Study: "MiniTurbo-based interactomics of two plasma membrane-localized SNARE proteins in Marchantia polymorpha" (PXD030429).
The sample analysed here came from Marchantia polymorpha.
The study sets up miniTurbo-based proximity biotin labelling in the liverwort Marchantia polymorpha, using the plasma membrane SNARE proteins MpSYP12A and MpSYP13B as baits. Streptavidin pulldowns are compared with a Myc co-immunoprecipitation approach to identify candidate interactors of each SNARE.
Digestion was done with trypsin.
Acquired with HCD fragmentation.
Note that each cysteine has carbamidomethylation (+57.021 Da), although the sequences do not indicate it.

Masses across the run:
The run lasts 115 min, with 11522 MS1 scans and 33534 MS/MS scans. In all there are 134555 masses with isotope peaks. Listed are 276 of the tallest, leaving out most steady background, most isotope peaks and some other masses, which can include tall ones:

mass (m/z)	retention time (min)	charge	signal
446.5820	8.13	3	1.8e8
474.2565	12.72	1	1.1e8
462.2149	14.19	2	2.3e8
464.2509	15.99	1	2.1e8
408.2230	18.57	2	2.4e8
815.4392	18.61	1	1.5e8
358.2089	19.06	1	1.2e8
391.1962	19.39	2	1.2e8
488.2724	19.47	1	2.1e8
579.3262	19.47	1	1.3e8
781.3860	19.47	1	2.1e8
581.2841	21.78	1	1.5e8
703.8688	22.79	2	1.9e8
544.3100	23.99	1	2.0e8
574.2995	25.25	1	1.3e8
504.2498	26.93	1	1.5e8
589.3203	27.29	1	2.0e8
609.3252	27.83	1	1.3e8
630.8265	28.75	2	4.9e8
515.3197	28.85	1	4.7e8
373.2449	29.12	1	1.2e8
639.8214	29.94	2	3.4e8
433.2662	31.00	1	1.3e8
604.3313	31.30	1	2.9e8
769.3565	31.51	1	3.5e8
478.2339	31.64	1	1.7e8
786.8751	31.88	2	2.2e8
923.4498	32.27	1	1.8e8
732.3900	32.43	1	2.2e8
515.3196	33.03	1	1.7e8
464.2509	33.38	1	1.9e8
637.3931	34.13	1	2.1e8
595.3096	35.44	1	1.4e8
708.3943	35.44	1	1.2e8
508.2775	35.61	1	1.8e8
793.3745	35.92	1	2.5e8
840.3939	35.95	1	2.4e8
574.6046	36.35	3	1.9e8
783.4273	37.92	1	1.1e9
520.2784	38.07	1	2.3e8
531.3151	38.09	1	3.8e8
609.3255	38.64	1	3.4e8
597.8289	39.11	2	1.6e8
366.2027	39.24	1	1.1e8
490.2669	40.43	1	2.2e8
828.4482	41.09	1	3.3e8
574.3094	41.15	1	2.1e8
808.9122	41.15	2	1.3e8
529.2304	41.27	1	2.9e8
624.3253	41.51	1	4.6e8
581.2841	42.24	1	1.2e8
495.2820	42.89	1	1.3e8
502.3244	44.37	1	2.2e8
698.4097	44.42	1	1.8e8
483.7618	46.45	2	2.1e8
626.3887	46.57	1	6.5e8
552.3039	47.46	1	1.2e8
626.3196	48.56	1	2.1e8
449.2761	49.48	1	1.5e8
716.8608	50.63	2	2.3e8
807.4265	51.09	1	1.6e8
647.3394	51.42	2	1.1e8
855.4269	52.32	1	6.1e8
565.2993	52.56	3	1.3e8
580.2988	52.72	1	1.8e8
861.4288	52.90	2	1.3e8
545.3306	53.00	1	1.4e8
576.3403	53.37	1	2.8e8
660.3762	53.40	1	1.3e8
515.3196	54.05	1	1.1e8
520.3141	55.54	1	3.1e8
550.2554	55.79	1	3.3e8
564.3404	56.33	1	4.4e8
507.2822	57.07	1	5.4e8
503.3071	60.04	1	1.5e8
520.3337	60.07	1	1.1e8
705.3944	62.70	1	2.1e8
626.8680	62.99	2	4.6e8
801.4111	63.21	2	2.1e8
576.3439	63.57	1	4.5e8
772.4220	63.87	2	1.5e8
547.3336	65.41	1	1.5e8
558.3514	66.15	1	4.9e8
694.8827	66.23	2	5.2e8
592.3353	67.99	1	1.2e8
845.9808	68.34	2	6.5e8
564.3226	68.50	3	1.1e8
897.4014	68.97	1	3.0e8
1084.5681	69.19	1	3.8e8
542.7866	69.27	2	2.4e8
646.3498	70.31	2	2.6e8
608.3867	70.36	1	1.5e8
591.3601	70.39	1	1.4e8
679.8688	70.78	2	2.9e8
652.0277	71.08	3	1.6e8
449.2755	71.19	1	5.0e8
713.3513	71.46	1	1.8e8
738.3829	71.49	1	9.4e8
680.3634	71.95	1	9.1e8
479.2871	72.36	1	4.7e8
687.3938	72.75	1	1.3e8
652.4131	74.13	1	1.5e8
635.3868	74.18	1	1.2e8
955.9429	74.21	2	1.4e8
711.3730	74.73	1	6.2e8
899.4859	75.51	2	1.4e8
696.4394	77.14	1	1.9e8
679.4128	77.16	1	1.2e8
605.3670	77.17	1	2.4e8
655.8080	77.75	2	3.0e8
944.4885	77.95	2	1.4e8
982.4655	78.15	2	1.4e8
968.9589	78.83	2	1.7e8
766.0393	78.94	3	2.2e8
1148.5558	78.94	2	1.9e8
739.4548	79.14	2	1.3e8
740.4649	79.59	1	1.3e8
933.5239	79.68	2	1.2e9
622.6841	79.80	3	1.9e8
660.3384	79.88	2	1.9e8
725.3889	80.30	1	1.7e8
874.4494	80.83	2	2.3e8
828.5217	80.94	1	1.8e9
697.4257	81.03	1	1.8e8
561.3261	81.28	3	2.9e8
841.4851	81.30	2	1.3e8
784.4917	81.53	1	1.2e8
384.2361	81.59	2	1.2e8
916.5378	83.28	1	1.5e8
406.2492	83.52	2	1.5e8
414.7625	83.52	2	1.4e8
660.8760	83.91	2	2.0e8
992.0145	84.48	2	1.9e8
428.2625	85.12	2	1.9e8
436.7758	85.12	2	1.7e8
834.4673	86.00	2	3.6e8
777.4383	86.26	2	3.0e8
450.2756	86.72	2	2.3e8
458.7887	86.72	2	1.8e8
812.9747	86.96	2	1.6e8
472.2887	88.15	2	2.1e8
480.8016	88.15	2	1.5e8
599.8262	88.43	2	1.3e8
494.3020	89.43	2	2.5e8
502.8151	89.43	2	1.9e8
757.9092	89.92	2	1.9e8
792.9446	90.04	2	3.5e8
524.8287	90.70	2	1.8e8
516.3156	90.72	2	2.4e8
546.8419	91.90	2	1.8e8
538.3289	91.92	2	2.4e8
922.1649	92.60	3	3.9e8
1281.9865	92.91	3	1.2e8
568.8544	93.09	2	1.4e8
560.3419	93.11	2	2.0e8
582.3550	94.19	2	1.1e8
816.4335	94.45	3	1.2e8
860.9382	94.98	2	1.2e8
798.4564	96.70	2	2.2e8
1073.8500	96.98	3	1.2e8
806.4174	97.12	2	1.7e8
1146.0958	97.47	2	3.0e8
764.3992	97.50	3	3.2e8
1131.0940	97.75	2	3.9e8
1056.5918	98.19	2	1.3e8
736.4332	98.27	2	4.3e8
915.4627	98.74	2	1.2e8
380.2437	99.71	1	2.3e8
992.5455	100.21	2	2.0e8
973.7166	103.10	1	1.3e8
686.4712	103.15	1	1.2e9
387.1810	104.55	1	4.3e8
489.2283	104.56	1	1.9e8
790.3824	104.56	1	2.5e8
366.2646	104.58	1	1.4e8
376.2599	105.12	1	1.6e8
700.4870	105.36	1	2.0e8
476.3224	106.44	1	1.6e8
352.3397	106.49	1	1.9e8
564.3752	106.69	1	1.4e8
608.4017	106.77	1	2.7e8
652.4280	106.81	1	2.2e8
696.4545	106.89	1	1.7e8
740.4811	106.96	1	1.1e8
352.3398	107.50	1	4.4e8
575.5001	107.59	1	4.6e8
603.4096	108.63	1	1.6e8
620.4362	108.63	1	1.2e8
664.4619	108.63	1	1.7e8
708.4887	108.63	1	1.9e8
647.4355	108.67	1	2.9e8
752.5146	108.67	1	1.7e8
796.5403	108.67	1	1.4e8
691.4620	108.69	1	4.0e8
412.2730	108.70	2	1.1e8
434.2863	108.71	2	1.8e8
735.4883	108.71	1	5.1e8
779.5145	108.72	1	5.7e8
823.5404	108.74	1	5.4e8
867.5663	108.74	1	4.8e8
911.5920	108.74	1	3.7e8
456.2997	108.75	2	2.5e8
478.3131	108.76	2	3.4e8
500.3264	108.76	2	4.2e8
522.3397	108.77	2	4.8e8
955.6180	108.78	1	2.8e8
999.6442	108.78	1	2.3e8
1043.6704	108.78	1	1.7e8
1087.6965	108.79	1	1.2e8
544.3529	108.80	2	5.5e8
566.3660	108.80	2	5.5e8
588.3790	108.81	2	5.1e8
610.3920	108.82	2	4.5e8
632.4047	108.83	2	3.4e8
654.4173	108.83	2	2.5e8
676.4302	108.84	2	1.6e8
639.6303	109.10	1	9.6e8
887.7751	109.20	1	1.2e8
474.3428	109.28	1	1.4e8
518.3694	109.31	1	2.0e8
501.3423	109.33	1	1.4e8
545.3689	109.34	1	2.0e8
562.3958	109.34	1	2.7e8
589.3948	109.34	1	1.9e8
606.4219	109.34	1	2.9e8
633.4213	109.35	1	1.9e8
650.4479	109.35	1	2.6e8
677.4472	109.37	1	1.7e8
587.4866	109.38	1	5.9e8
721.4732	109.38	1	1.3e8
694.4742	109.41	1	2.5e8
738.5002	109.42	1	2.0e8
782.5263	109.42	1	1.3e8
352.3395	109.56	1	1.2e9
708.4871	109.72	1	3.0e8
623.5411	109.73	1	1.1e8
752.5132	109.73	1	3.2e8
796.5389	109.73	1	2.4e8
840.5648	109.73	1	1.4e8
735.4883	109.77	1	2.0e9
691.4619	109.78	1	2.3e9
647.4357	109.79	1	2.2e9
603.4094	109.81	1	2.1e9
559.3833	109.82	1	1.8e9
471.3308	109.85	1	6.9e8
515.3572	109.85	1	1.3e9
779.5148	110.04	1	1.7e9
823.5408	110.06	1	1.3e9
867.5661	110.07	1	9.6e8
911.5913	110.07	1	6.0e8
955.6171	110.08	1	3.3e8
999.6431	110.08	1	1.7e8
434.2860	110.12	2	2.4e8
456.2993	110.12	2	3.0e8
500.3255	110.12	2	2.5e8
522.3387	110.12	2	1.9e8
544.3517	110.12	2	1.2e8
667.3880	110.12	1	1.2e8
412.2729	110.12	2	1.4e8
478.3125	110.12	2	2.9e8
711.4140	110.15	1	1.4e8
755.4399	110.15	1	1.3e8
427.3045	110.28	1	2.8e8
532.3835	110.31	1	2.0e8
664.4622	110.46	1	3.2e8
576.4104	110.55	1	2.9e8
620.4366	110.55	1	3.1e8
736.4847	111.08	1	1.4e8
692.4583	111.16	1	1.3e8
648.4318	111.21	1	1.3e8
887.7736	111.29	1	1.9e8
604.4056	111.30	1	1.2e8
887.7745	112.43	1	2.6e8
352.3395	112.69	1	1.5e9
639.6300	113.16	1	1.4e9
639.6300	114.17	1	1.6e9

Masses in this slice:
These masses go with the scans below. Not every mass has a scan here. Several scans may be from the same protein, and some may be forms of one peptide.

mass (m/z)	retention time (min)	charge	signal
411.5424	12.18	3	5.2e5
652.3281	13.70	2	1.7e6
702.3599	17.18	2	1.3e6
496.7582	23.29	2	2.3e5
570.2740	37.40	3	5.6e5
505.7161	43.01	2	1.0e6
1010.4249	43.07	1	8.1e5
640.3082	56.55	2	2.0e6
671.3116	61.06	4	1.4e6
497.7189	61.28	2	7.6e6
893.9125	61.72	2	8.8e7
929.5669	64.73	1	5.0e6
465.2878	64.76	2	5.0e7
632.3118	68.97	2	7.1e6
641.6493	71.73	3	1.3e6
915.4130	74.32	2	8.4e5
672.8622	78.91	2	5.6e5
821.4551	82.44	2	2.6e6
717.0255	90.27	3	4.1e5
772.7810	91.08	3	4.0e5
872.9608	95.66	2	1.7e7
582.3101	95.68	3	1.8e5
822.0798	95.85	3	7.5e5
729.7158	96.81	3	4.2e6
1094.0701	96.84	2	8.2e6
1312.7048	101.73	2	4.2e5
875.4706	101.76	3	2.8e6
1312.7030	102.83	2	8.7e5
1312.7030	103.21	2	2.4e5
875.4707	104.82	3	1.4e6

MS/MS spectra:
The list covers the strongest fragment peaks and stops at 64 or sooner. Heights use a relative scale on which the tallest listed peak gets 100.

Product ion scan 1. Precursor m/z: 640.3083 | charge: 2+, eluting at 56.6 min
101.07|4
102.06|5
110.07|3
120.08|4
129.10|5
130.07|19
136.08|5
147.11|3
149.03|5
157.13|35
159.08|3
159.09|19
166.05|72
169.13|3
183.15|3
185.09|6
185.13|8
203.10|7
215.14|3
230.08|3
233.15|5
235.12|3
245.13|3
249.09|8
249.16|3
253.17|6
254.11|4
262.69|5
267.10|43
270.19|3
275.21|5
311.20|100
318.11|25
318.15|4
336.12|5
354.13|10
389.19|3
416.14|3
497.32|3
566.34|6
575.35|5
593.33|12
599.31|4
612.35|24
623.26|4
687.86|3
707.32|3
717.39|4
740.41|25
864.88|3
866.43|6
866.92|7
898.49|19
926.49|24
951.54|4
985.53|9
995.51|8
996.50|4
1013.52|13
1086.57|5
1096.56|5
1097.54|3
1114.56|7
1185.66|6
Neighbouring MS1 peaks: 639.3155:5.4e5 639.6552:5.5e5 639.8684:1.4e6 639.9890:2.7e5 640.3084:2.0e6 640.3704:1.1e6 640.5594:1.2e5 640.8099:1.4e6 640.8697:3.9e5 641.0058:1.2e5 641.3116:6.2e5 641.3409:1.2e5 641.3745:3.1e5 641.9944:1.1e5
Identified fragments: y1 at 166.05, y2 at 267.10, y3 at 354.13, b2 at 270.19, b4 at 497.32, b5 at 612.35, b6 at 740.41, b7 at 926.49, b8 at 1013.52, b9 at 1114.56, y1-64 at 102.06, y2-64 at 203.10, y2-18 at 249.09, y3-18 at 336.12, b2-17 at 253.17, b8-18 at 995.51, b8-17 at 996.50, b9-18 at 1096.56, b9-17 at 1097.54, a7 at 898.49, a8 at 985.53, a9 at 1086.57, internal ND at 230.08, Q immonium at 101.07, W immonium at 159.09
Sequences that fit:
  IRLNDQWSTM(ox) [99%]
Source protein: ATP synthase epsilon chain, chloroplastic (atpE, P06285)

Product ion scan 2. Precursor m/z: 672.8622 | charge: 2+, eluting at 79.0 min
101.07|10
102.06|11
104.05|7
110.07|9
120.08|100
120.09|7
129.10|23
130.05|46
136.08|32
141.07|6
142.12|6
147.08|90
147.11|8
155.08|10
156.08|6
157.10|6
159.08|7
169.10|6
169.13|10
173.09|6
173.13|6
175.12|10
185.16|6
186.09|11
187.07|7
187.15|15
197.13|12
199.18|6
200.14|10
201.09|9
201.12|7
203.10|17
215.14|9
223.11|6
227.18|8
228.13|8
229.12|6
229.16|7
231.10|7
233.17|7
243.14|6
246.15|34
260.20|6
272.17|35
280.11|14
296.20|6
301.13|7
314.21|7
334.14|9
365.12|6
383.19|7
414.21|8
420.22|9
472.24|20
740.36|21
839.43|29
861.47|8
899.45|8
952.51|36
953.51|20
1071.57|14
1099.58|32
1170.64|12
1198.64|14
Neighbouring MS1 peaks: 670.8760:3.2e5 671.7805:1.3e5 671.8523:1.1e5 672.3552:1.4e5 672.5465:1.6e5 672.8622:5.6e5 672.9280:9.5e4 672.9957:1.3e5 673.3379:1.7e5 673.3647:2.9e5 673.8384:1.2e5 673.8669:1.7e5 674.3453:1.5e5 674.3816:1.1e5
Identified fragments: y1 at 147.08, y2 at 246.15, b6 at 740.36, b7 at 839.43, b7(2+) at 420.22, b8 at 952.51, b9 at 1099.58, b10 at 1198.64, y1-17 at 130.05, y2-18 at 228.13, y2-17 at 229.12, internal IE-28 at 215.14, internal IE at 243.14, Q immonium at 101.07, E immonium at 102.06, F immonium at 120.08
Sequences that fit:
  RIEPEDVLFVQ [99%]
Source protein: mRNA cap guanine-N(7) methyltransferase (Mp_6g06920, A0AAF6BPB4)

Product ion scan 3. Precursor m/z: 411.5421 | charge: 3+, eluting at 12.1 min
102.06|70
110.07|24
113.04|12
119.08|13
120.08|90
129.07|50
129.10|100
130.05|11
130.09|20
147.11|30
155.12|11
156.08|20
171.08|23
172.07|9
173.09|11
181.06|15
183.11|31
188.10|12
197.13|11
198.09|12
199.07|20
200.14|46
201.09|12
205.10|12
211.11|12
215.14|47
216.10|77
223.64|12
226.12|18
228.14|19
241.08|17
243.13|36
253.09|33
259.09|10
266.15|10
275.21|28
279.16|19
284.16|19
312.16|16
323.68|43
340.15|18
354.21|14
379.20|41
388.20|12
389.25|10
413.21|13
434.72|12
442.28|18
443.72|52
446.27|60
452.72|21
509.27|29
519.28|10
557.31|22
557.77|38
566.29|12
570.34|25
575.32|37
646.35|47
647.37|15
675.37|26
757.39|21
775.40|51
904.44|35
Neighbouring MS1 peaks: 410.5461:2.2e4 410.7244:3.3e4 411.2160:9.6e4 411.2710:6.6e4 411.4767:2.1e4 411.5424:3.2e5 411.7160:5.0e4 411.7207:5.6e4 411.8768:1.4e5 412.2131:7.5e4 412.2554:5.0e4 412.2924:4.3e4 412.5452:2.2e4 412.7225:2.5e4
Identified fragments: y1 at 147.11, y2 at 275.21, y3 at 389.25, y4 at 446.27, y4(2+) at 223.64, y5 at 575.32, y6 at 646.35, y6(2+) at 323.68, y7 at 775.40, y7(2+) at 388.20, y8 at 904.44, y8(2+) at 452.72, y9(2+) at 509.27, y10(2+) at 566.29, b2 at 216.10, y1-18 at 129.10, y1-17 at 130.09, y5-18 at 557.31, y5-18(2+) at 279.16, y7-18 at 757.39, y7-18(2+) at 379.20, y8-18(2+) at 443.72, y10-17(2+) at 557.77, b2-18 at 198.09, b2-17 at 199.07, b3-17 at 312.16, a2 at 188.10, internal GN at 172.07, internal EA-28 at 173.09, internal NL-28 at 200.14, internal EA at 201.09, internal LE-28 at 215.14, internal NL at 228.14, internal EE-18 at 241.08, internal LE at 243.13, internal EE at 259.09, E immonium at 102.06
Sequences that fit:
  TNLEEAEGNKK [99%]
Source protein: ATP synthase epsilon chain, chloroplastic (atpE, P06285)

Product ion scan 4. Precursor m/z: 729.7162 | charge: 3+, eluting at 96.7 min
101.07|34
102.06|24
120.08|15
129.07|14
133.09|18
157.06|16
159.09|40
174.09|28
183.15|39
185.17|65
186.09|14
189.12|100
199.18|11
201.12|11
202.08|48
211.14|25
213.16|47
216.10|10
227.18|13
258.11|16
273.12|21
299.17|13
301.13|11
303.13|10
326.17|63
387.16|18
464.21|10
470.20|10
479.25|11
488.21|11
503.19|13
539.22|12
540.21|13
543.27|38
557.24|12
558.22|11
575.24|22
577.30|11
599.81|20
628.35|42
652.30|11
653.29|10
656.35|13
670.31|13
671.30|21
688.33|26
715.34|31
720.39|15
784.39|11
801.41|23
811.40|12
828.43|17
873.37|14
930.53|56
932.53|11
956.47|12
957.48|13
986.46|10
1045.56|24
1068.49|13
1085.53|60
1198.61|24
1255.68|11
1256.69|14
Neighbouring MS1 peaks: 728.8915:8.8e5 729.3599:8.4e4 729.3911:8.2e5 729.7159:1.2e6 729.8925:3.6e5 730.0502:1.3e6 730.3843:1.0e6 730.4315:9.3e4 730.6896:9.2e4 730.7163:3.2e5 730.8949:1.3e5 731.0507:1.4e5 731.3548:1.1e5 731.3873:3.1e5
Identified fragments: y2 at 189.12, b2 at 213.16, b6 at 715.34, b7 at 828.43, b9 at 1085.53, b10 at 1198.61, y3-18 at 299.17, b7-17 at 811.40, b9-17 at 1068.49, a2 at 185.17, internal SGQ at 273.12, internal STN at 303.13, internal NSGQ at 387.16, internal WNSD at 503.19, Q immonium at 101.07, E immonium at 102.06, W immonium at 159.09
Sequences that fit:
  IVWNSDIQEIILSTNSGQIG [90%]
Source protein: ATP synthase epsilon chain, chloroplastic (atpE, P06285)

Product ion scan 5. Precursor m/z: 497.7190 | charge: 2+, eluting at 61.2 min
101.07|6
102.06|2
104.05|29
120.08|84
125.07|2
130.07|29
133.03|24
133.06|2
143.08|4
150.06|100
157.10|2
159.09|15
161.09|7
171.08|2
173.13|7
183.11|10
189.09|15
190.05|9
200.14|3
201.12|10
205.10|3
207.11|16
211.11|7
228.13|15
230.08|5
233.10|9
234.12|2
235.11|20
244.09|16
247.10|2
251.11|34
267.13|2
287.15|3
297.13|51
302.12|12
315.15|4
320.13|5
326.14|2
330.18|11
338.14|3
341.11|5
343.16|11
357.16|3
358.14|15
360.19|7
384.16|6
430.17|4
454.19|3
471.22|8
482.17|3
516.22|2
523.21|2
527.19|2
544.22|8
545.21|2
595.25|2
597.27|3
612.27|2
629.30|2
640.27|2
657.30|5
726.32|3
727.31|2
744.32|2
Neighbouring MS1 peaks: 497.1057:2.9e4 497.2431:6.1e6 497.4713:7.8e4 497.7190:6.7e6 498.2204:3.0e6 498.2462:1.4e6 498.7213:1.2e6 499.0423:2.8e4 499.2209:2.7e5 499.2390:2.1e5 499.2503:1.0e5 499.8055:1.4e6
Identified fragments: y1 at 150.06, y2 at 251.11, y3 at 338.14, b2 at 228.13, b3 at 343.16, b4 at 471.22, b5 at 657.30, y2-18 at 233.10, y3-18 at 320.13, b2-17 at 211.11, b3-17 at 326.14, b4-17 at 454.19, b5-17 at 640.27, b6-18 at 726.32, b6-17 at 727.31, a2 at 200.14, a5 at 629.30, internal NDQ at 358.14, internal DQW at 430.17, internal NDQW at 544.22, Q immonium at 101.07, M immonium at 104.05, W immonium at 159.09
Sequences that fit:
  LNDQWSTM [99%]
Source protein: ATP synthase epsilon chain, chloroplastic (atpE, P06285)

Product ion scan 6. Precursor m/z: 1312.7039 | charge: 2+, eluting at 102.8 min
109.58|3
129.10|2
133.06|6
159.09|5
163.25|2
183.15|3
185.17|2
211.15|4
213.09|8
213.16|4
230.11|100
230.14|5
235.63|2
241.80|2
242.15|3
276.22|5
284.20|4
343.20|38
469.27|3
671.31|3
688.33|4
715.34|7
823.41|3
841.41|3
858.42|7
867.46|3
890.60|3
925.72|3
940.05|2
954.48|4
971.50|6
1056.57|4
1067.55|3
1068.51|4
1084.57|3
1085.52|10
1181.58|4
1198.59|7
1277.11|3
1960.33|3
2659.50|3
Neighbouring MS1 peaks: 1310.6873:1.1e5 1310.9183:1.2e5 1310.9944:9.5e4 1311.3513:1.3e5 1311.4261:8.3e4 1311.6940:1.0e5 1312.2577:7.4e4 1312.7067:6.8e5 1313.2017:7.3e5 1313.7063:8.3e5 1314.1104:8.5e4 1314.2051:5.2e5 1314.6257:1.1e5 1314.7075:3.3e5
Relative to scan 4, this peptide measures about 437.27 Da heavier. Recurring here: that scan's b2, b6, b9 and b10.
Identified fragments: y1 at 133.06, y2 at 230.11, y3 at 343.20, b2 at 213.16, b6 at 715.34, b9 at 1085.52, b10 at 1198.59, y2-17 at 213.09, b9-17 at 1068.51, b10-17 at 1181.58, a2 at 185.17, internal LP-28 at 183.15, internal LP at 211.15, internal IQ at 242.15, internal IGI at 284.20, W immonium at 159.09
Sequences that fit:
  IVWNSDIQEIILSTNSGQIGILPN [90%]
Source protein: ATP synthase epsilon chain, chloroplastic (atpE, P06285)

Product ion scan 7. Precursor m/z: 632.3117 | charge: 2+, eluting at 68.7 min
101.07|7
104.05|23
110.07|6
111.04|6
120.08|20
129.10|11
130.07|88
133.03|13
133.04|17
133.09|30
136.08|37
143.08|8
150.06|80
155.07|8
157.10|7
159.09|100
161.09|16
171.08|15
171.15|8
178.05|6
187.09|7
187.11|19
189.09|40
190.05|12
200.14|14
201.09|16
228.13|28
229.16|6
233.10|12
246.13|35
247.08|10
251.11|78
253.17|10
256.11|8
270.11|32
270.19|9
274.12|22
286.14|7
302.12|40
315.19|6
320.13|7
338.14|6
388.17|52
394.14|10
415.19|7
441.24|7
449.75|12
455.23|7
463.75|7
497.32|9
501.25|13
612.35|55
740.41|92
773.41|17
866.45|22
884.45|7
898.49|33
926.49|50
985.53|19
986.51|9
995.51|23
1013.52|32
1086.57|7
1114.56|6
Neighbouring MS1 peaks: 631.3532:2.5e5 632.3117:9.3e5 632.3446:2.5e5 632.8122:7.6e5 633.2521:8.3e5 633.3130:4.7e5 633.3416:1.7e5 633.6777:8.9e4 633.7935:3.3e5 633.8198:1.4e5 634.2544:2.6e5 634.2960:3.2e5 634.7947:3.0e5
Compared with scan 1, this peptide measures about 15.99 Da lighter. The peaks in common include that scan's b2, b4, b5, b6, b7, b8 and b9. Shifted by that mass: scan 1's y1 to 150.06, y2 to 251.11, y3 to 338.14.
Identified fragments: y1 at 150.06, y2 at 251.11, y3 at 338.14, b2 at 270.19, b4 at 497.32, b5 at 612.35, b6 at 740.41, b7 at 926.49, b7(2+) at 463.75, b8 at 1013.52, b9 at 1114.56, y2-18 at 233.10, y3-18 at 320.13, b2-17 at 253.17, b7-17(2+) at 455.23, b8-18 at 995.51, a7 at 898.49, a8 at 985.53, a9 at 1086.57, internal ST-28 at 161.09, internal ST-18 at 171.08, internal ST at 189.09, internal LN-28 at 200.14, internal LN at 228.13, internal WS-18 at 256.11, internal WS at 274.12, Q immonium at 101.07, M immonium at 104.05, W immonium at 159.09
Sequences that fit:
  IRLNDQWSTM [99%]
Source protein: ATP synthase epsilon chain, chloroplastic (atpE, P06285)

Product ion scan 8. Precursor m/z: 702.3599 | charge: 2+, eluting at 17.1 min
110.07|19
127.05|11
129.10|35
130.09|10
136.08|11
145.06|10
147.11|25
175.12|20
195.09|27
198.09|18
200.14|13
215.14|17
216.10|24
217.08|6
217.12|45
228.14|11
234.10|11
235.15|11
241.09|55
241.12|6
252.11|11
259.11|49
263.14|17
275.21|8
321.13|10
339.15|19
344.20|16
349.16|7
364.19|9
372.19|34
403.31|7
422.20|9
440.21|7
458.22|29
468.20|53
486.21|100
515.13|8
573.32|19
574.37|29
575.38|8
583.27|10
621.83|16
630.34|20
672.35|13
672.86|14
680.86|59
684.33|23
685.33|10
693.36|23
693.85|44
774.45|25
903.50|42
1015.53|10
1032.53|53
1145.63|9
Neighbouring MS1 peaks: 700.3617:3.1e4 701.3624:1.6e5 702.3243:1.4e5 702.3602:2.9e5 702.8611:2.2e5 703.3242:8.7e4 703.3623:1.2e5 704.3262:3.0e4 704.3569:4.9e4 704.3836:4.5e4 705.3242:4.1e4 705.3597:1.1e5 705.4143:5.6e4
Identified fragments: y1 at 147.11, y2 at 275.21, y3 at 403.31, y5 at 574.37, y7 at 774.45, y8 at 903.50, y9 at 1032.53, y10 at 1145.63, y10(2+) at 573.32, y11(2+) at 630.34, b1 at 145.06, b2 at 259.11, b3 at 372.19, y1-18 at 129.10, y1-17 at 130.09, y9-17 at 1015.53, y11-17(2+) at 621.83, b2-18 at 241.09, a3 at 344.20, prec-18(2+) at 693.36, prec-17(2+) at 693.85, internal NL-28 at 200.14, internal NL at 228.14
Sequences that fit:
  (carb)-TNLEEAEGNKKK [85%]
Source protein: ATP synthase epsilon chain, chloroplastic (atpE, P06285)

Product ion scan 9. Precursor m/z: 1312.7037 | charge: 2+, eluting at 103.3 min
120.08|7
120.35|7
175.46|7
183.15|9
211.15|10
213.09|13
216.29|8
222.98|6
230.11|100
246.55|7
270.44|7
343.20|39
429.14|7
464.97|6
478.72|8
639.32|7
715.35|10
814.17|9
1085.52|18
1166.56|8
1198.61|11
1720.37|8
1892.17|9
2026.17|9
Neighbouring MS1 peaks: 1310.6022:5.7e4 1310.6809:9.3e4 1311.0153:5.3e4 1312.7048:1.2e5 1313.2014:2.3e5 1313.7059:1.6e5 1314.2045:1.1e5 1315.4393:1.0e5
Same precursor as scan 6. Shared peaks include that scan's b6, b9, b10, y2 and y3.
Identified fragments: y2 at 230.11, y3 at 343.20, b6 at 715.35, b9 at 1085.52, b10 at 1198.61, y2-17 at 213.09, internal LP-28 at 183.15, internal LP at 211.15
Sequences that fit:
  IVWNSDIQEIILSTNSGQIGILPN [60%]
Source protein: ATP synthase epsilon chain, chloroplastic (atpE, P06285), if the peptide is right

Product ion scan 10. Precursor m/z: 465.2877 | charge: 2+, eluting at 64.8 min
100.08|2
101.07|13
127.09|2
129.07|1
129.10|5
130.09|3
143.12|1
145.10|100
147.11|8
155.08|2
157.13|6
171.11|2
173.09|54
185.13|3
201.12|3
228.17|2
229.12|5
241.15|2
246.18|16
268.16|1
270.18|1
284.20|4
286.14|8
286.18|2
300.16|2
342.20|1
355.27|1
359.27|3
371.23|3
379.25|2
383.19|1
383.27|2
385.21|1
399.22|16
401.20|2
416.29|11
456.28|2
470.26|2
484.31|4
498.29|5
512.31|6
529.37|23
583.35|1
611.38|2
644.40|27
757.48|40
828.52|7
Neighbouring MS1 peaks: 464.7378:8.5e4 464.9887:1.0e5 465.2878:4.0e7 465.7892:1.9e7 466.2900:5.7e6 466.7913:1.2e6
Identified fragments: y1 at 147.11, y2 at 246.18, y3 at 359.27, y4 at 416.29, y5 at 529.37, y6 at 644.40, y7 at 757.48, y7(2+) at 379.25, y8 at 828.52, b2 at 173.09, b3 at 286.18, b4 at 401.20, y1-18 at 129.10, y1-17 at 130.09, y2-18 at 228.17, b2-18 at 155.08, b3-18 at 268.16, b4-18 at 383.19, a2 at 145.10, prec-18(2+) at 456.28, internal IG-28 at 143.12, internal AL-28 at 157.13, internal IG at 171.11, internal AL at 185.13, internal LD-28 at 201.12, internal LD at 229.12, internal GIV at 270.18, internal IGI at 284.20, internal DIG at 286.14, internal ALD at 300.16, internal LDI at 342.20, internal IGIV at 383.27, internal LDIG at 399.22
Sequences that fit:
  TALDIGIVK [99%]
Source protein: ATP synthase epsilon chain, chloroplastic (atpE, P06285)

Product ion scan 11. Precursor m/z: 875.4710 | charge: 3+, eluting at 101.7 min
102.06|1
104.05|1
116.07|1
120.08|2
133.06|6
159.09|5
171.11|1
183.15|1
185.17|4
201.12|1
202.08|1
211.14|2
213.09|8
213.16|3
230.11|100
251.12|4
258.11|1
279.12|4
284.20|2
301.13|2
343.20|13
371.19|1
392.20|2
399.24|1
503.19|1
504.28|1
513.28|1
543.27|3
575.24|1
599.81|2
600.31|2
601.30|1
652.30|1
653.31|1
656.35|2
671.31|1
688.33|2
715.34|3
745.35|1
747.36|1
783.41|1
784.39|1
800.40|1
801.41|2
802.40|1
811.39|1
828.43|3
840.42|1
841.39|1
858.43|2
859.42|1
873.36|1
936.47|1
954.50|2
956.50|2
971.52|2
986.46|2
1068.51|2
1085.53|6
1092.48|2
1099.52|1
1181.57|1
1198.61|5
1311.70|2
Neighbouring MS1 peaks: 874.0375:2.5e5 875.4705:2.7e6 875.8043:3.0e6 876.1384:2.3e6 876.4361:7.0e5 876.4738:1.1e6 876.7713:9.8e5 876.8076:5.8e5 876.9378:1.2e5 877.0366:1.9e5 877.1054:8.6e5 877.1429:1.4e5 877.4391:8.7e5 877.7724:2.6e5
The same neutral mass as scan 6, in a different charge state. Shared peaks include that scan's b2, b6, b9, b10, y1, y2 and y3.
Identified fragments: y1 at 133.06, y2 at 230.11, y3 at 343.20, b2 at 213.16, b3 at 399.24, b4 at 513.28, b5 at 600.31, b6 at 715.34, b7 at 828.43, b9 at 1085.53, b10 at 1198.61, b11 at 1311.70, y2-17 at 213.09, b7-17 at 811.39, b9-17 at 1068.51, a2 at 185.17, internal IG at 171.11, internal LP-28 at 183.15, internal LS at 201.12, internal NS at 202.08, internal LP at 211.14, internal QE at 258.11, internal IGI at 284.20, internal WN at 301.13, internal IQE at 371.19, internal WNSD at 503.19, E immonium at 102.06, W immonium at 159.09
Sequences that fit:
  IVWNSDIQEIILSTNSGQIGILPN [99%]
Source protein: ATP synthase epsilon chain, chloroplastic (atpE, P06285)

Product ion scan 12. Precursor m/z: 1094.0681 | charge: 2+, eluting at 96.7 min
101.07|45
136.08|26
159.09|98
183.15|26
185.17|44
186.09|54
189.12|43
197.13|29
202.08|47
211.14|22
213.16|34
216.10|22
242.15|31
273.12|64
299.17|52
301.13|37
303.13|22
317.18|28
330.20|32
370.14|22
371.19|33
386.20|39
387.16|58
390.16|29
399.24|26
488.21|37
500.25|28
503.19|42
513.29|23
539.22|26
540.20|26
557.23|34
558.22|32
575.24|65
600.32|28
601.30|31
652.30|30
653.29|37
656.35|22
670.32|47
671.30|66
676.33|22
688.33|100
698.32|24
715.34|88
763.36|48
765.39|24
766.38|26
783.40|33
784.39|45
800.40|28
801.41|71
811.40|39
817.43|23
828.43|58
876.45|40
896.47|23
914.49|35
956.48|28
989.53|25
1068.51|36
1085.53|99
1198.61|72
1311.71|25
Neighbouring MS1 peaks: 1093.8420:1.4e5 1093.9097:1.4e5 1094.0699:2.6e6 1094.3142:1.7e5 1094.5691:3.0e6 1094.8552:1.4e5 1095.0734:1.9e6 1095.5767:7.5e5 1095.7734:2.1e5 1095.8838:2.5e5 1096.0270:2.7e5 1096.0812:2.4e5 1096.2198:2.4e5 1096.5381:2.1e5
Same neutral mass as scan 4, at another charge and at about the same time. The peaks in common include scan 4's b2, b6, b7, b9, b10 and y2.
Identified fragments: y2 at 189.12, y3 at 317.18, y7 at 676.33, y8 at 763.36, y9 at 876.45, y10 at 989.53, b2 at 213.16, b3 at 399.24, b5 at 600.32, b6 at 715.34, b7 at 828.43, b8 at 956.48, b9 at 1085.53, b10 at 1198.61, y3-18 at 299.17, b7-17 at 811.40, b9-17 at 1068.51, a2 at 185.17, internal SGQ at 273.12, internal STN at 303.13, internal IQE at 371.19, internal SGQI at 386.20, internal NSGQ at 387.16, internal STNS at 390.16, internal WNSD at 503.19, Q immonium at 101.07, W immonium at 159.09
Sequences that fit:
  IVWNSDIQEIILSTNSGQIG [99%]
Source protein: ATP synthase epsilon chain, chloroplastic (atpE, P06285)

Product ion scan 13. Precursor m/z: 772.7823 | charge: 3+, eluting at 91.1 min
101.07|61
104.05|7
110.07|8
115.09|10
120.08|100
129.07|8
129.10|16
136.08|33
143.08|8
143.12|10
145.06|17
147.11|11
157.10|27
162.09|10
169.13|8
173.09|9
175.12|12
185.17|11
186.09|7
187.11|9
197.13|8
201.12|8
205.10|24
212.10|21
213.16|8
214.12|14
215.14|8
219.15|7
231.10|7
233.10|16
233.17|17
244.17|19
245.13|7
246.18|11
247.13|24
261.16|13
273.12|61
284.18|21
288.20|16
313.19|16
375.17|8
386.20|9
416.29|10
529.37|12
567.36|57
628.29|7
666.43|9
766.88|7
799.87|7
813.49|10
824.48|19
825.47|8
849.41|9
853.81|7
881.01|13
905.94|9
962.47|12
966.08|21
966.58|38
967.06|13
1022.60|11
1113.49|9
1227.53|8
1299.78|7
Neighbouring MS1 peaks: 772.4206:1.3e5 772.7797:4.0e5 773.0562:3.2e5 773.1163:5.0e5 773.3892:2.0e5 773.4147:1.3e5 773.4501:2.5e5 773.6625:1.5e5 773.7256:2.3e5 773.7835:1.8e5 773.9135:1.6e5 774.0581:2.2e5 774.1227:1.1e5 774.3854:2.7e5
Compared with scan 10, this peptide measures about 1386.76 Da heavier. Recurring here: scan 10's y1, y2, y4 and y5.
Identified fragments: y1 at 147.11, y2 at 246.18, y4 at 416.29, y5 at 529.37, y13 at 1299.78, y16(2+) at 824.48, y17(2+) at 881.01, y19(2+) at 966.08, y20(2+) at 1022.60, b2 at 145.06, b3 at 273.12, b4 at 386.20, y1-18 at 129.10, a3 at 245.13, Q immonium at 101.07, H immonium at 110.07, y19(2+) isotope at 966.58
Sequences that fit:
  SGQIGILPNHASVLTALDIGIVK [90%]
Source protein: ATP synthase epsilon chain, chloroplastic (atpE, P06285)

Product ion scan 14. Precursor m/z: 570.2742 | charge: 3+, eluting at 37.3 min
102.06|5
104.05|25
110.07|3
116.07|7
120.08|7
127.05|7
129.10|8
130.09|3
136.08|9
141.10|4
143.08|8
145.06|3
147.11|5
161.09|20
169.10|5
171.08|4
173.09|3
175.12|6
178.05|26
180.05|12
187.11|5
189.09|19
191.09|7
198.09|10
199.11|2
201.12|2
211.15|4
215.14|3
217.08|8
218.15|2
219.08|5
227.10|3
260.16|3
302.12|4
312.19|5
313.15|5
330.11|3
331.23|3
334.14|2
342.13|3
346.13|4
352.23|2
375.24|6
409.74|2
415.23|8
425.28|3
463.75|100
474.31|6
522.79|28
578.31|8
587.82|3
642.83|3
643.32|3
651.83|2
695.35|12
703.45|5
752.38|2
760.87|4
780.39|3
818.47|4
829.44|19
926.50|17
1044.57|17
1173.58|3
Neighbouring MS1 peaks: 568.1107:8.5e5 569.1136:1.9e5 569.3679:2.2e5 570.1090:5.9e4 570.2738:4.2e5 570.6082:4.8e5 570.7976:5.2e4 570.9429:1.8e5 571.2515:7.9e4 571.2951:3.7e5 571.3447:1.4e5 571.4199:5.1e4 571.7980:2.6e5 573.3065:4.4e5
Identified fragments: y1 at 175.12, y3 at 375.24, y4 at 474.31, y6 at 703.45, y6(2+) at 352.23, y7 at 818.47, y7(2+) at 409.74, y9 at 1044.57, y9(2+) at 522.79, y11(2+) at 651.83, y12(2+) at 695.35, y13(2+) at 760.87, b2 at 189.09, y10-18(2+) at 578.31, y11-18(2+) at 642.83, y11-17(2+) at 643.32, b2-18 at 171.08, b3-18 at 302.12, a2 at 161.09, internal PED at 342.13, internal SEE at 346.13, E immonium at 102.06, M immonium at 104.05
Sequences that fit:
  TSMSEEPEDTKVTVR [99%]
Source protein: mRNA cap guanine-N(7) methyltransferase (Mp_6g06920, A0AAF6BPB4)

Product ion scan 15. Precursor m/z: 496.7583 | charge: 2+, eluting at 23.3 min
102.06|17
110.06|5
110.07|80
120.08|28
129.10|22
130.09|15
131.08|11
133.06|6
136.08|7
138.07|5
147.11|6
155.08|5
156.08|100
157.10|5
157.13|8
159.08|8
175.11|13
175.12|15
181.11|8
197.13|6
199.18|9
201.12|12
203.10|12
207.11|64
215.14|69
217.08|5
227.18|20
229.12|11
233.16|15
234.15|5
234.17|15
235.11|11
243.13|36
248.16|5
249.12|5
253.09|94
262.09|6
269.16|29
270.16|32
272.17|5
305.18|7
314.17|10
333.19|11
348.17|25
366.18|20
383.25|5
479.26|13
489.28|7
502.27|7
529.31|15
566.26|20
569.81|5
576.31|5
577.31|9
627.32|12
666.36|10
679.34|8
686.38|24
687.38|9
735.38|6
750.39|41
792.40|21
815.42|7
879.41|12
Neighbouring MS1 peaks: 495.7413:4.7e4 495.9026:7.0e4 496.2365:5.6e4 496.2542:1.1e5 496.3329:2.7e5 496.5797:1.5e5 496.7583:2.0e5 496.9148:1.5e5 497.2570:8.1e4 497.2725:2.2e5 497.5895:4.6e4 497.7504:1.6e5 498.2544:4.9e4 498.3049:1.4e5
Identified fragments: y1 at 147.11, y2 at 234.15, y3 at 305.18, y5 at 566.26, y6 at 679.34, y7 at 750.39, b2 at 243.13, b3 at 314.17, y1-18 at 129.10, y1-17 at 130.09, y5-64 at 502.27, y7-64 at 686.38, a2 at 215.14, E immonium at 102.06
Sequences that fit:
  LEAINM(ox)ASK [99%]
Source protein: ATP synthase epsilon chain, chloroplastic (atpE, P06285)

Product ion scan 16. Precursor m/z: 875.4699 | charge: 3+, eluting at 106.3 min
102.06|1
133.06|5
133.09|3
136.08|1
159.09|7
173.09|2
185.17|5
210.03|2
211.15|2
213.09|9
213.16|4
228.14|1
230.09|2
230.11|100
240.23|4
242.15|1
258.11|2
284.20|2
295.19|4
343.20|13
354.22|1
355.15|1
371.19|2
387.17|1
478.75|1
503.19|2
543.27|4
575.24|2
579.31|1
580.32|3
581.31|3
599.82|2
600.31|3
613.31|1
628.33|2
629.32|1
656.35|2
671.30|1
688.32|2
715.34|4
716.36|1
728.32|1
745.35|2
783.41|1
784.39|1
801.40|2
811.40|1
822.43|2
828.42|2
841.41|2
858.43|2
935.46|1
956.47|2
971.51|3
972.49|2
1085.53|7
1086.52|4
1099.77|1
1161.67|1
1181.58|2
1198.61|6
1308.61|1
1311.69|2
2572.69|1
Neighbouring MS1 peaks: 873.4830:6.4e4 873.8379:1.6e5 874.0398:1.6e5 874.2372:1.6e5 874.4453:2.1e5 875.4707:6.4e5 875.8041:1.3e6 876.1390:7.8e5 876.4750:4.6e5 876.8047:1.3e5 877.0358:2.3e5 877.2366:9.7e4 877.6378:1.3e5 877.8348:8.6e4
The same precursor as scan 11, but 5 min later. The peaks in common include scan 11's b6, b7, b9, b10, b11, y1, y2 and y3.
Identified fragments: y1 at 133.06, y2 at 230.11, y3 at 343.20, b2 at 213.16, b5 at 600.31, b6 at 715.34, b7 at 828.42, b9 at 1085.53, b10 at 1198.61, b11 at 1311.69, y2-17 at 213.09, b7-17 at 811.40, b10-17 at 1181.58, a2 at 185.17, internal LP at 211.15, internal IQ at 242.15, internal QE at 258.11, internal IGI at 284.20, internal IQE at 371.19, internal NSGQ at 387.17, internal WNSD at 503.19, E immonium at 102.06, W immonium at 159.09
Sequences that fit:
  IVWNSDIQEIILSTNSGQIGILPN [90%]
Source protein: ATP synthase epsilon chain, chloroplastic (atpE, P06285)

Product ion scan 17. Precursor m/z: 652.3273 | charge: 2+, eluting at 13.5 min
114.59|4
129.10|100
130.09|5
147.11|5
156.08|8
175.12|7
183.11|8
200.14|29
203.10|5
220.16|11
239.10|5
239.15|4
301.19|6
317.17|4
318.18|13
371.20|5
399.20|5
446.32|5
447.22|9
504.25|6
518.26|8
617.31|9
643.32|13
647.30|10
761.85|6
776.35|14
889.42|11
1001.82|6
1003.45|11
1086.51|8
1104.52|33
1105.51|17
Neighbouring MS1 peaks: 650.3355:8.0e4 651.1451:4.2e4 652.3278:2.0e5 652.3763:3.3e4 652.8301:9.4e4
Identified fragments: y1 at 147.11, y3 at 318.18, y4 at 447.22, y5 at 518.26, y6 at 647.30, y7 at 776.35, y8 at 889.42, y9 at 1003.45, y10 at 1104.52, b2 at 200.14, b3 at 301.19, y1-18 at 129.10, y1-17 at 130.09, y10-18 at 1086.51, b2-17 at 183.11, prec-18(2+) at 643.32
Sequences that fit:
  AKTNLEEAEGNK [99%]
Source protein: ATP synthase epsilon chain, chloroplastic (atpE, P06285)

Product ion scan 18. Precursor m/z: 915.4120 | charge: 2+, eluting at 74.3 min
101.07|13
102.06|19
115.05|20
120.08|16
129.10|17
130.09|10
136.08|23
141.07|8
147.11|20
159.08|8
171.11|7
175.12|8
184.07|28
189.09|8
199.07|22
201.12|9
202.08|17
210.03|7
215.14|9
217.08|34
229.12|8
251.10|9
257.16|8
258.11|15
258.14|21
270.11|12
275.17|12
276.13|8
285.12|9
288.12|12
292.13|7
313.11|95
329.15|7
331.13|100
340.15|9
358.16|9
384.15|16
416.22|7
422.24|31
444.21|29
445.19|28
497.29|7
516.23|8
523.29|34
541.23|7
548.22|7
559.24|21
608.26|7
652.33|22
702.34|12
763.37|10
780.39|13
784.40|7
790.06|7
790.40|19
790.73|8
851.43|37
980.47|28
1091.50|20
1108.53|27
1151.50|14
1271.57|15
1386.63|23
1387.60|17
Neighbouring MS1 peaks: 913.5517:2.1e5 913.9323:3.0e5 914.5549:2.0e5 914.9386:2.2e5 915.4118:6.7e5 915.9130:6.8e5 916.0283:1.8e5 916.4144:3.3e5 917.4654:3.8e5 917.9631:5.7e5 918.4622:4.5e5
Identified fragments: y1 at 147.11, y2 at 275.17, y3 at 422.24, y4 at 523.29, y5 at 652.33, y6 at 780.39, y7 at 851.43, y8 at 980.47, y9 at 1108.53, y11 at 1386.63, b1 at 115.05, b2 at 202.08, b3 at 331.13, b4 at 444.21, b5 at 559.24, y1-18 at 129.10, y1-17 at 130.09, y2-18 at 257.16, y2-17 at 258.14, y6-17 at 763.37, y9-17 at 1091.50, b2-18 at 184.07, b3-18 at 313.11, b5-18 at 541.23, a4 at 416.22, internal SE-28 at 189.09, internal SE-18 at 199.07, internal ID-28 at 201.12, internal SE at 217.08, internal ID at 229.12, internal QE at 258.11, internal FQ at 276.13, internal YQ at 292.13, internal QEA at 329.15, internal EID-18 at 340.15, internal EID at 358.16, internal SEID at 445.19, Q immonium at 101.07, E immonium at 102.06, F immonium at 120.08, Y immonium at 136.08
Sequences that fit:
  (carb)-ASEIDYQEAQETFQK [85%]
Source protein: ATP synthase epsilon chain, chloroplastic (atpE, P06285)

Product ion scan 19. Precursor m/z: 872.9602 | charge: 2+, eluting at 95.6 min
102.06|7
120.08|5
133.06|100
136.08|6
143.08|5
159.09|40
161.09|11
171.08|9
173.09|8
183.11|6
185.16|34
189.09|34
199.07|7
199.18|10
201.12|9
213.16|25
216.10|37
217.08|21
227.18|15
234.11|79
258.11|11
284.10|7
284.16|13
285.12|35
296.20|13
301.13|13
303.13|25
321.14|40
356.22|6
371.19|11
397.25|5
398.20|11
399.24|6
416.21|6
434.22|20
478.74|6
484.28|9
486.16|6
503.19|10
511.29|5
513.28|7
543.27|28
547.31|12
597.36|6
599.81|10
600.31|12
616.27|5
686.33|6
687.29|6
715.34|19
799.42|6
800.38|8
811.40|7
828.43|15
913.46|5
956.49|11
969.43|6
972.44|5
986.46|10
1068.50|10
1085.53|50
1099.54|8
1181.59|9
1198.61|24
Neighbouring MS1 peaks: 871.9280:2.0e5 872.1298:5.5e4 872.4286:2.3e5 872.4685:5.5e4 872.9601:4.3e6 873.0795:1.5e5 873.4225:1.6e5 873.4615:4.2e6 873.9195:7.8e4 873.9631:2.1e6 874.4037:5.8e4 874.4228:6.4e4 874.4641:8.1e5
Relative to scan 12, this peptide measures about 442.22 Da lighter. Shared peaks include that scan's b2, b3, b5, b6, b7, b8, b9 and b10. Shifted by that mass: that scan's y7 to 234.11 (y2 here), y8 to 321.14 (y3 here), y9 to 434.22 (y4 here), y10 to 547.31 (y5 here).
Identified fragments: y1 at 133.06, y2 at 234.11, y3 at 321.14, y4 at 434.22, y5 at 547.31, b2 at 213.16, b3 at 399.24, b4 at 513.28, b5 at 600.31, b6 at 715.34, b7 at 828.43, b8 at 956.49, b9 at 1085.53, b10 at 1198.61, y2-18 at 216.10, y2-17 at 217.08, y3-18 at 303.13, y4-18 at 416.21, b7-17 at 811.40, b9-17 at 1068.50, b10-17 at 1181.59, a2 at 185.16, internal ST-28 at 161.09, internal ST-18 at 171.08, internal LS-18 at 183.11, internal ST at 189.09, internal II-28 at 199.18, internal LS at 201.12, internal II at 227.18, internal QE at 258.11, internal WN at 301.13, internal EII at 356.22, internal IQE at 371.19, internal IQEI at 484.28, internal WNSD at 503.19, E immonium at 102.06, W immonium at 159.09
Sequences that fit:
  IVWNSDIQEIILSTN [99%]
Source protein: ATP synthase epsilon chain, chloroplastic (atpE, P06285)

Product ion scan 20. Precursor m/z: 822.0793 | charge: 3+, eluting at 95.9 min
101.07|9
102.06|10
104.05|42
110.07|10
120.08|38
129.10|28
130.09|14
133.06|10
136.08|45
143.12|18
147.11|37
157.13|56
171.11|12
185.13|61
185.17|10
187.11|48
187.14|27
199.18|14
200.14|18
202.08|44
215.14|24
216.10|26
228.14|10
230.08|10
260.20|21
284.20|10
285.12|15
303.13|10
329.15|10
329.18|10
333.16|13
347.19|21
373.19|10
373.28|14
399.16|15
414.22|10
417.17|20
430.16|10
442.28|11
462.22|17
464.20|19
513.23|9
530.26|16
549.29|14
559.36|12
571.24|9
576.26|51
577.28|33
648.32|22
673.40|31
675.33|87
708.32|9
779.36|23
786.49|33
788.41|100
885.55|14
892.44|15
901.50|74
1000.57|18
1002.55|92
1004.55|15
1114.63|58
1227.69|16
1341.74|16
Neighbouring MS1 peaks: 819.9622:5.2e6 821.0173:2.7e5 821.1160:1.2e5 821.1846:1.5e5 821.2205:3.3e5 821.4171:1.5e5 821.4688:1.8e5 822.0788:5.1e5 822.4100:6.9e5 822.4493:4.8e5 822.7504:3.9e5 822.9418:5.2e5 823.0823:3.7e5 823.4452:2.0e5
Identified fragments: y1 at 147.11, y3 at 347.19, y4 at 462.22, y5 at 576.26, y6 at 675.33, y7 at 788.41, y8 at 901.50, y9 at 1002.55, b2 at 185.13, b4 at 373.19, b6 at 577.28, b7 at 648.32, b8 at 779.36, b9 at 892.44, y1-18 at 129.10, y1-17 at 130.09, y3-18 at 329.18, a2 at 157.13, a6 at 549.29, internal LT-28 at 187.14, internal NL-28 at 200.14, internal DN-28 at 202.08, internal LT at 215.14, internal NL at 228.14, internal DN at 230.08, internal VND at 329.15, internal GGFA at 333.16, internal NDAE at 430.16, E immonium at 102.06, M immonium at 104.05, F immonium at 120.08
Sequences that fit:
  ALMGGFAMIDNNNLTILVNDAEK [99%]
Source protein: ATP synthase epsilon chain, chloroplastic (atpE, P06285)

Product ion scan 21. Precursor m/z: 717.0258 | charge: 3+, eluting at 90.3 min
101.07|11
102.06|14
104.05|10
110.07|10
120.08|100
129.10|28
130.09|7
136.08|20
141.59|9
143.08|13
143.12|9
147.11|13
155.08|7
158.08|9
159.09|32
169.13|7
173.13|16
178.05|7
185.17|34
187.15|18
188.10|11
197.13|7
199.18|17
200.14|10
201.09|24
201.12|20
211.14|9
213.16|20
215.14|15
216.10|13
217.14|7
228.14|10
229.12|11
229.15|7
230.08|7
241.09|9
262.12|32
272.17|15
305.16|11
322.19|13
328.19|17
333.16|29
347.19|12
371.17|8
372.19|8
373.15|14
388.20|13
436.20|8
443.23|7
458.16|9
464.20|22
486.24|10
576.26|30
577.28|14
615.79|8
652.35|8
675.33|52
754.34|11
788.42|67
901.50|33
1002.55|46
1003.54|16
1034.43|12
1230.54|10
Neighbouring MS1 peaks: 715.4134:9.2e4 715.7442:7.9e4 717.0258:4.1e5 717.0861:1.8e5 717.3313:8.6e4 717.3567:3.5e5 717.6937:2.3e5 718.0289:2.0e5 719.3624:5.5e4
Compared with scan 20, the neutral mass is about 315.16 Da lighter. The peaks in common include scan 20's y1, y3, y5, y6, y7, y8 and y9. Shifted by that mass: scan 20's b6 to 262.12 (b3 here), b7 to 333.16 (b4 here), b8 to 464.20 (b5 here), b9 to 577.28 (b6 here).
Identified fragments: y1 at 147.11, y3 at 347.19, y5 at 576.26, y6 at 675.33, y7 at 788.42, y8 at 901.50, y9 at 1002.55, b3 at 262.12, b4 at 333.16, b5 at 464.20, b6 at 577.28, b10 at 1034.43, y1-18 at 129.10, y1-17 at 130.09, a4 at 305.16, a5 at 436.20, internal LV-28 at 185.17, internal LT-28 at 187.15, internal LT-18 at 197.13, internal NL-28 at 200.14, internal AE at 201.09, internal ID-28 at 201.12, internal LV at 213.16, internal LT at 215.14, internal NL at 228.14, internal ID at 229.12, internal DN at 230.08, internal NNLT at 443.23, internal DNNN at 458.16, E immonium at 102.06, M immonium at 104.05, F immonium at 120.08
Sequences that fit:
  GGFAMIDNNNLTILVNDAEK [99%]
Source protein: ATP synthase epsilon chain, chloroplastic (atpE, P06285)

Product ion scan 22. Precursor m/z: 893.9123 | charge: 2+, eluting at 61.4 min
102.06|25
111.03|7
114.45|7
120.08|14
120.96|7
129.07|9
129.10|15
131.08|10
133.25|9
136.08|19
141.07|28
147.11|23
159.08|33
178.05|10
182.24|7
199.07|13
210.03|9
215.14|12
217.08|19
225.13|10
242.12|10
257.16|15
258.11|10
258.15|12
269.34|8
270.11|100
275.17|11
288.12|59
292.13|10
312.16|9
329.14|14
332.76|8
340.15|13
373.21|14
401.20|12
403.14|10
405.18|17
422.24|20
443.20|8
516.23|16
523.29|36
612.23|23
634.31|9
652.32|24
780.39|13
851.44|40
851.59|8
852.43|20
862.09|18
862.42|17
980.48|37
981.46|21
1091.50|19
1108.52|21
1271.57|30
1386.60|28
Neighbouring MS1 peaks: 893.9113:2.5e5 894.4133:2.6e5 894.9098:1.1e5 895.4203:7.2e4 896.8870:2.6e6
Relative to scan 18, this peptide measures about 43.00 Da lighter. The peaks in common include that scan's y3, y4, y5, y6, y7, y8, y9 and y11. Moved by the same mass: that scan's b3 to 288.12, b4 to 401.20, b5 to 516.23.
Identified fragments: y1 at 147.11, y2 at 275.17, y3 at 422.24, y4 at 523.29, y5 at 652.32, y6 at 780.39, y7 at 851.44, y8 at 980.48, y9 at 1108.52, y10 at 1271.57, y11 at 1386.60, b2 at 159.08, b3 at 288.12, b4 at 401.20, b5 at 516.23, y1-18 at 129.10, y2-18 at 257.16, y2-17 at 258.15, y5-18 at 634.31, y9-17 at 1091.50, b2-18 at 141.07, b3-18 at 270.11, a2 at 131.08, a4 at 373.21, internal SE-18 at 199.07, internal SE at 217.08, internal QE at 258.11, internal YQ at 292.13, internal QEA at 329.14, E immonium at 102.06, F immonium at 120.08, Y immonium at 136.08
Sequences that fit:
  ASEIDYQEAQETFQK [99%]
Source protein: ATP synthase epsilon chain, chloroplastic (atpE, P06285)

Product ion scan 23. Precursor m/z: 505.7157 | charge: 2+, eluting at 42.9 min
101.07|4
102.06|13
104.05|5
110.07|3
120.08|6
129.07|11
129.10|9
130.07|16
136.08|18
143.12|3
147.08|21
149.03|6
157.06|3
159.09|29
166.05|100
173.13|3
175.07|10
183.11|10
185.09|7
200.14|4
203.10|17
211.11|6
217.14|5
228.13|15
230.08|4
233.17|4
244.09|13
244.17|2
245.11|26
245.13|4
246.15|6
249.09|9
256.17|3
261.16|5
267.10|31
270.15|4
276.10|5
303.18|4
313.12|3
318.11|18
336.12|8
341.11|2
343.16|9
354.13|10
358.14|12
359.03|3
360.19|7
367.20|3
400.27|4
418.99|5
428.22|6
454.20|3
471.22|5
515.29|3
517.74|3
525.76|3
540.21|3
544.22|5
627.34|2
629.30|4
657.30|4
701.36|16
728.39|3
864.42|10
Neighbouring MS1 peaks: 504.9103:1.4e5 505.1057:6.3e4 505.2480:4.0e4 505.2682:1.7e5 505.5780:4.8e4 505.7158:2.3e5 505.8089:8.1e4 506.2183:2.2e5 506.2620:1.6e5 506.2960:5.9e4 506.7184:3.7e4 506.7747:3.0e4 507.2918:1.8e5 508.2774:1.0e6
Against scan 5, this peptide measures about 15.99 Da heavier. The peaks in common include that scan's b2, b3, b4 and b5. Moved by the same mass: that scan's y1 to 166.05, y2 to 267.10, y3 to 354.13.
Identified fragments: y1 at 166.05, y2 at 267.10, y3 at 354.13, y4 at 540.21, b2 at 228.13, b3 at 343.16, b4 at 471.22, b5 at 657.30, y1-64 at 102.06, y2-64 at 203.10, y2-18 at 249.09, y3-18 at 336.12, b2-17 at 211.11, b4-17 at 454.20, a2 at 200.14, a5 at 629.30, internal ND at 230.08, internal DQ at 244.09, internal NDQ at 358.14, internal NDQW at 544.22, Q immonium at 101.07, M immonium at 104.05, W immonium at 159.09
Sequences that fit:
  LNDQWSTM(ox) [99%]
Source protein: ATP synthase epsilon chain, chloroplastic (atpE, P06285)

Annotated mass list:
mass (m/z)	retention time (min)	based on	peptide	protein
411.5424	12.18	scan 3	TNLEEAEGNKK	atpE
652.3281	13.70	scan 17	AKTNLEEAEGNK	atpE
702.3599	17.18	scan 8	(carb)-TNLEEAEGNKKK	atpE
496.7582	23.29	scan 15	LEAINM(ox)ASK	atpE
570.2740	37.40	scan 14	TSMSEEPEDTKVTVR	mRNA cap guanine-N(7) methyltransferase (A0AAF6BPB4)
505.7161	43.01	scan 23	LNDQWSTM(ox)	atpE
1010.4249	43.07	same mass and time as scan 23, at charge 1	LNDQWSTM(ox)	atpE
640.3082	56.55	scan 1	IRLNDQWSTM(ox)	atpE
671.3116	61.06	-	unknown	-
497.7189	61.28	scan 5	LNDQWSTM	atpE
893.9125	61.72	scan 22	ASEIDYQEAQETFQK	atpE
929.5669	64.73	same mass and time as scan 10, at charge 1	TALDIGIVK	atpE
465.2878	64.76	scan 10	TALDIGIVK	atpE
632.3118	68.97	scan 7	IRLNDQWSTM	atpE
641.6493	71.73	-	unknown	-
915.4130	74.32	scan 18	(carb)-ASEIDYQEAQETFQK	atpE
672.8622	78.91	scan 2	RIEPEDVLFVQ	mRNA cap guanine-N(7) methyltransferase (A0AAF6BPB4)
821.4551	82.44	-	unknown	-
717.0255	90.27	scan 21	GGFAMIDNNNLTILVNDAEK	atpE
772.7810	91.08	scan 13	SGQIGILPNHASVLTALDIGIVK	atpE
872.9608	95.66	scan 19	IVWNSDIQEIILSTN	atpE
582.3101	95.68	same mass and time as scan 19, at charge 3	IVWNSDIQEIILSTN	atpE
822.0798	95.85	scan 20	ALMGGFAMIDNNNLTILVNDAEK	atpE
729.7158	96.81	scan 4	IVWNSDIQEIILSTNSGQIG	atpE
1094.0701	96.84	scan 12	IVWNSDIQEIILSTNSGQIG	atpE
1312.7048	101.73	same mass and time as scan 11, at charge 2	IVWNSDIQEIILSTNSGQIGILPN	atpE
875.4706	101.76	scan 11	IVWNSDIQEIILSTNSGQIGILPN	atpE
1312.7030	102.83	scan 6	IVWNSDIQEIILSTNSGQIGILPN	atpE
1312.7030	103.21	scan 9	IVWNSDIQEIILSTNSGQIGILPN (uncertain)	atpE, if the peptide is right
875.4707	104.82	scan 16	IVWNSDIQEIILSTNSGQIGILPN	atpE

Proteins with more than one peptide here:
- Scans 1, 3, 4, 5, 6, 7, 8, 10, 11, 12, 13, 15, 16, 17, 18, 19, 20, 21, 22 and 23: 14 peptides of ATP synthase epsilon chain, chloroplastic (atpE, P06285). These scans cover residues 12-111 and 126-134 of its 135 residues. Scan 9 may belong here too.
- Scans 2 and 14: 2 peptides of mRNA cap guanine-N(7) methyltransferase (Mp_6g06920, A0AAF6BPB4). These scans cover residues 25-39 and 354-364 of its 364 residues.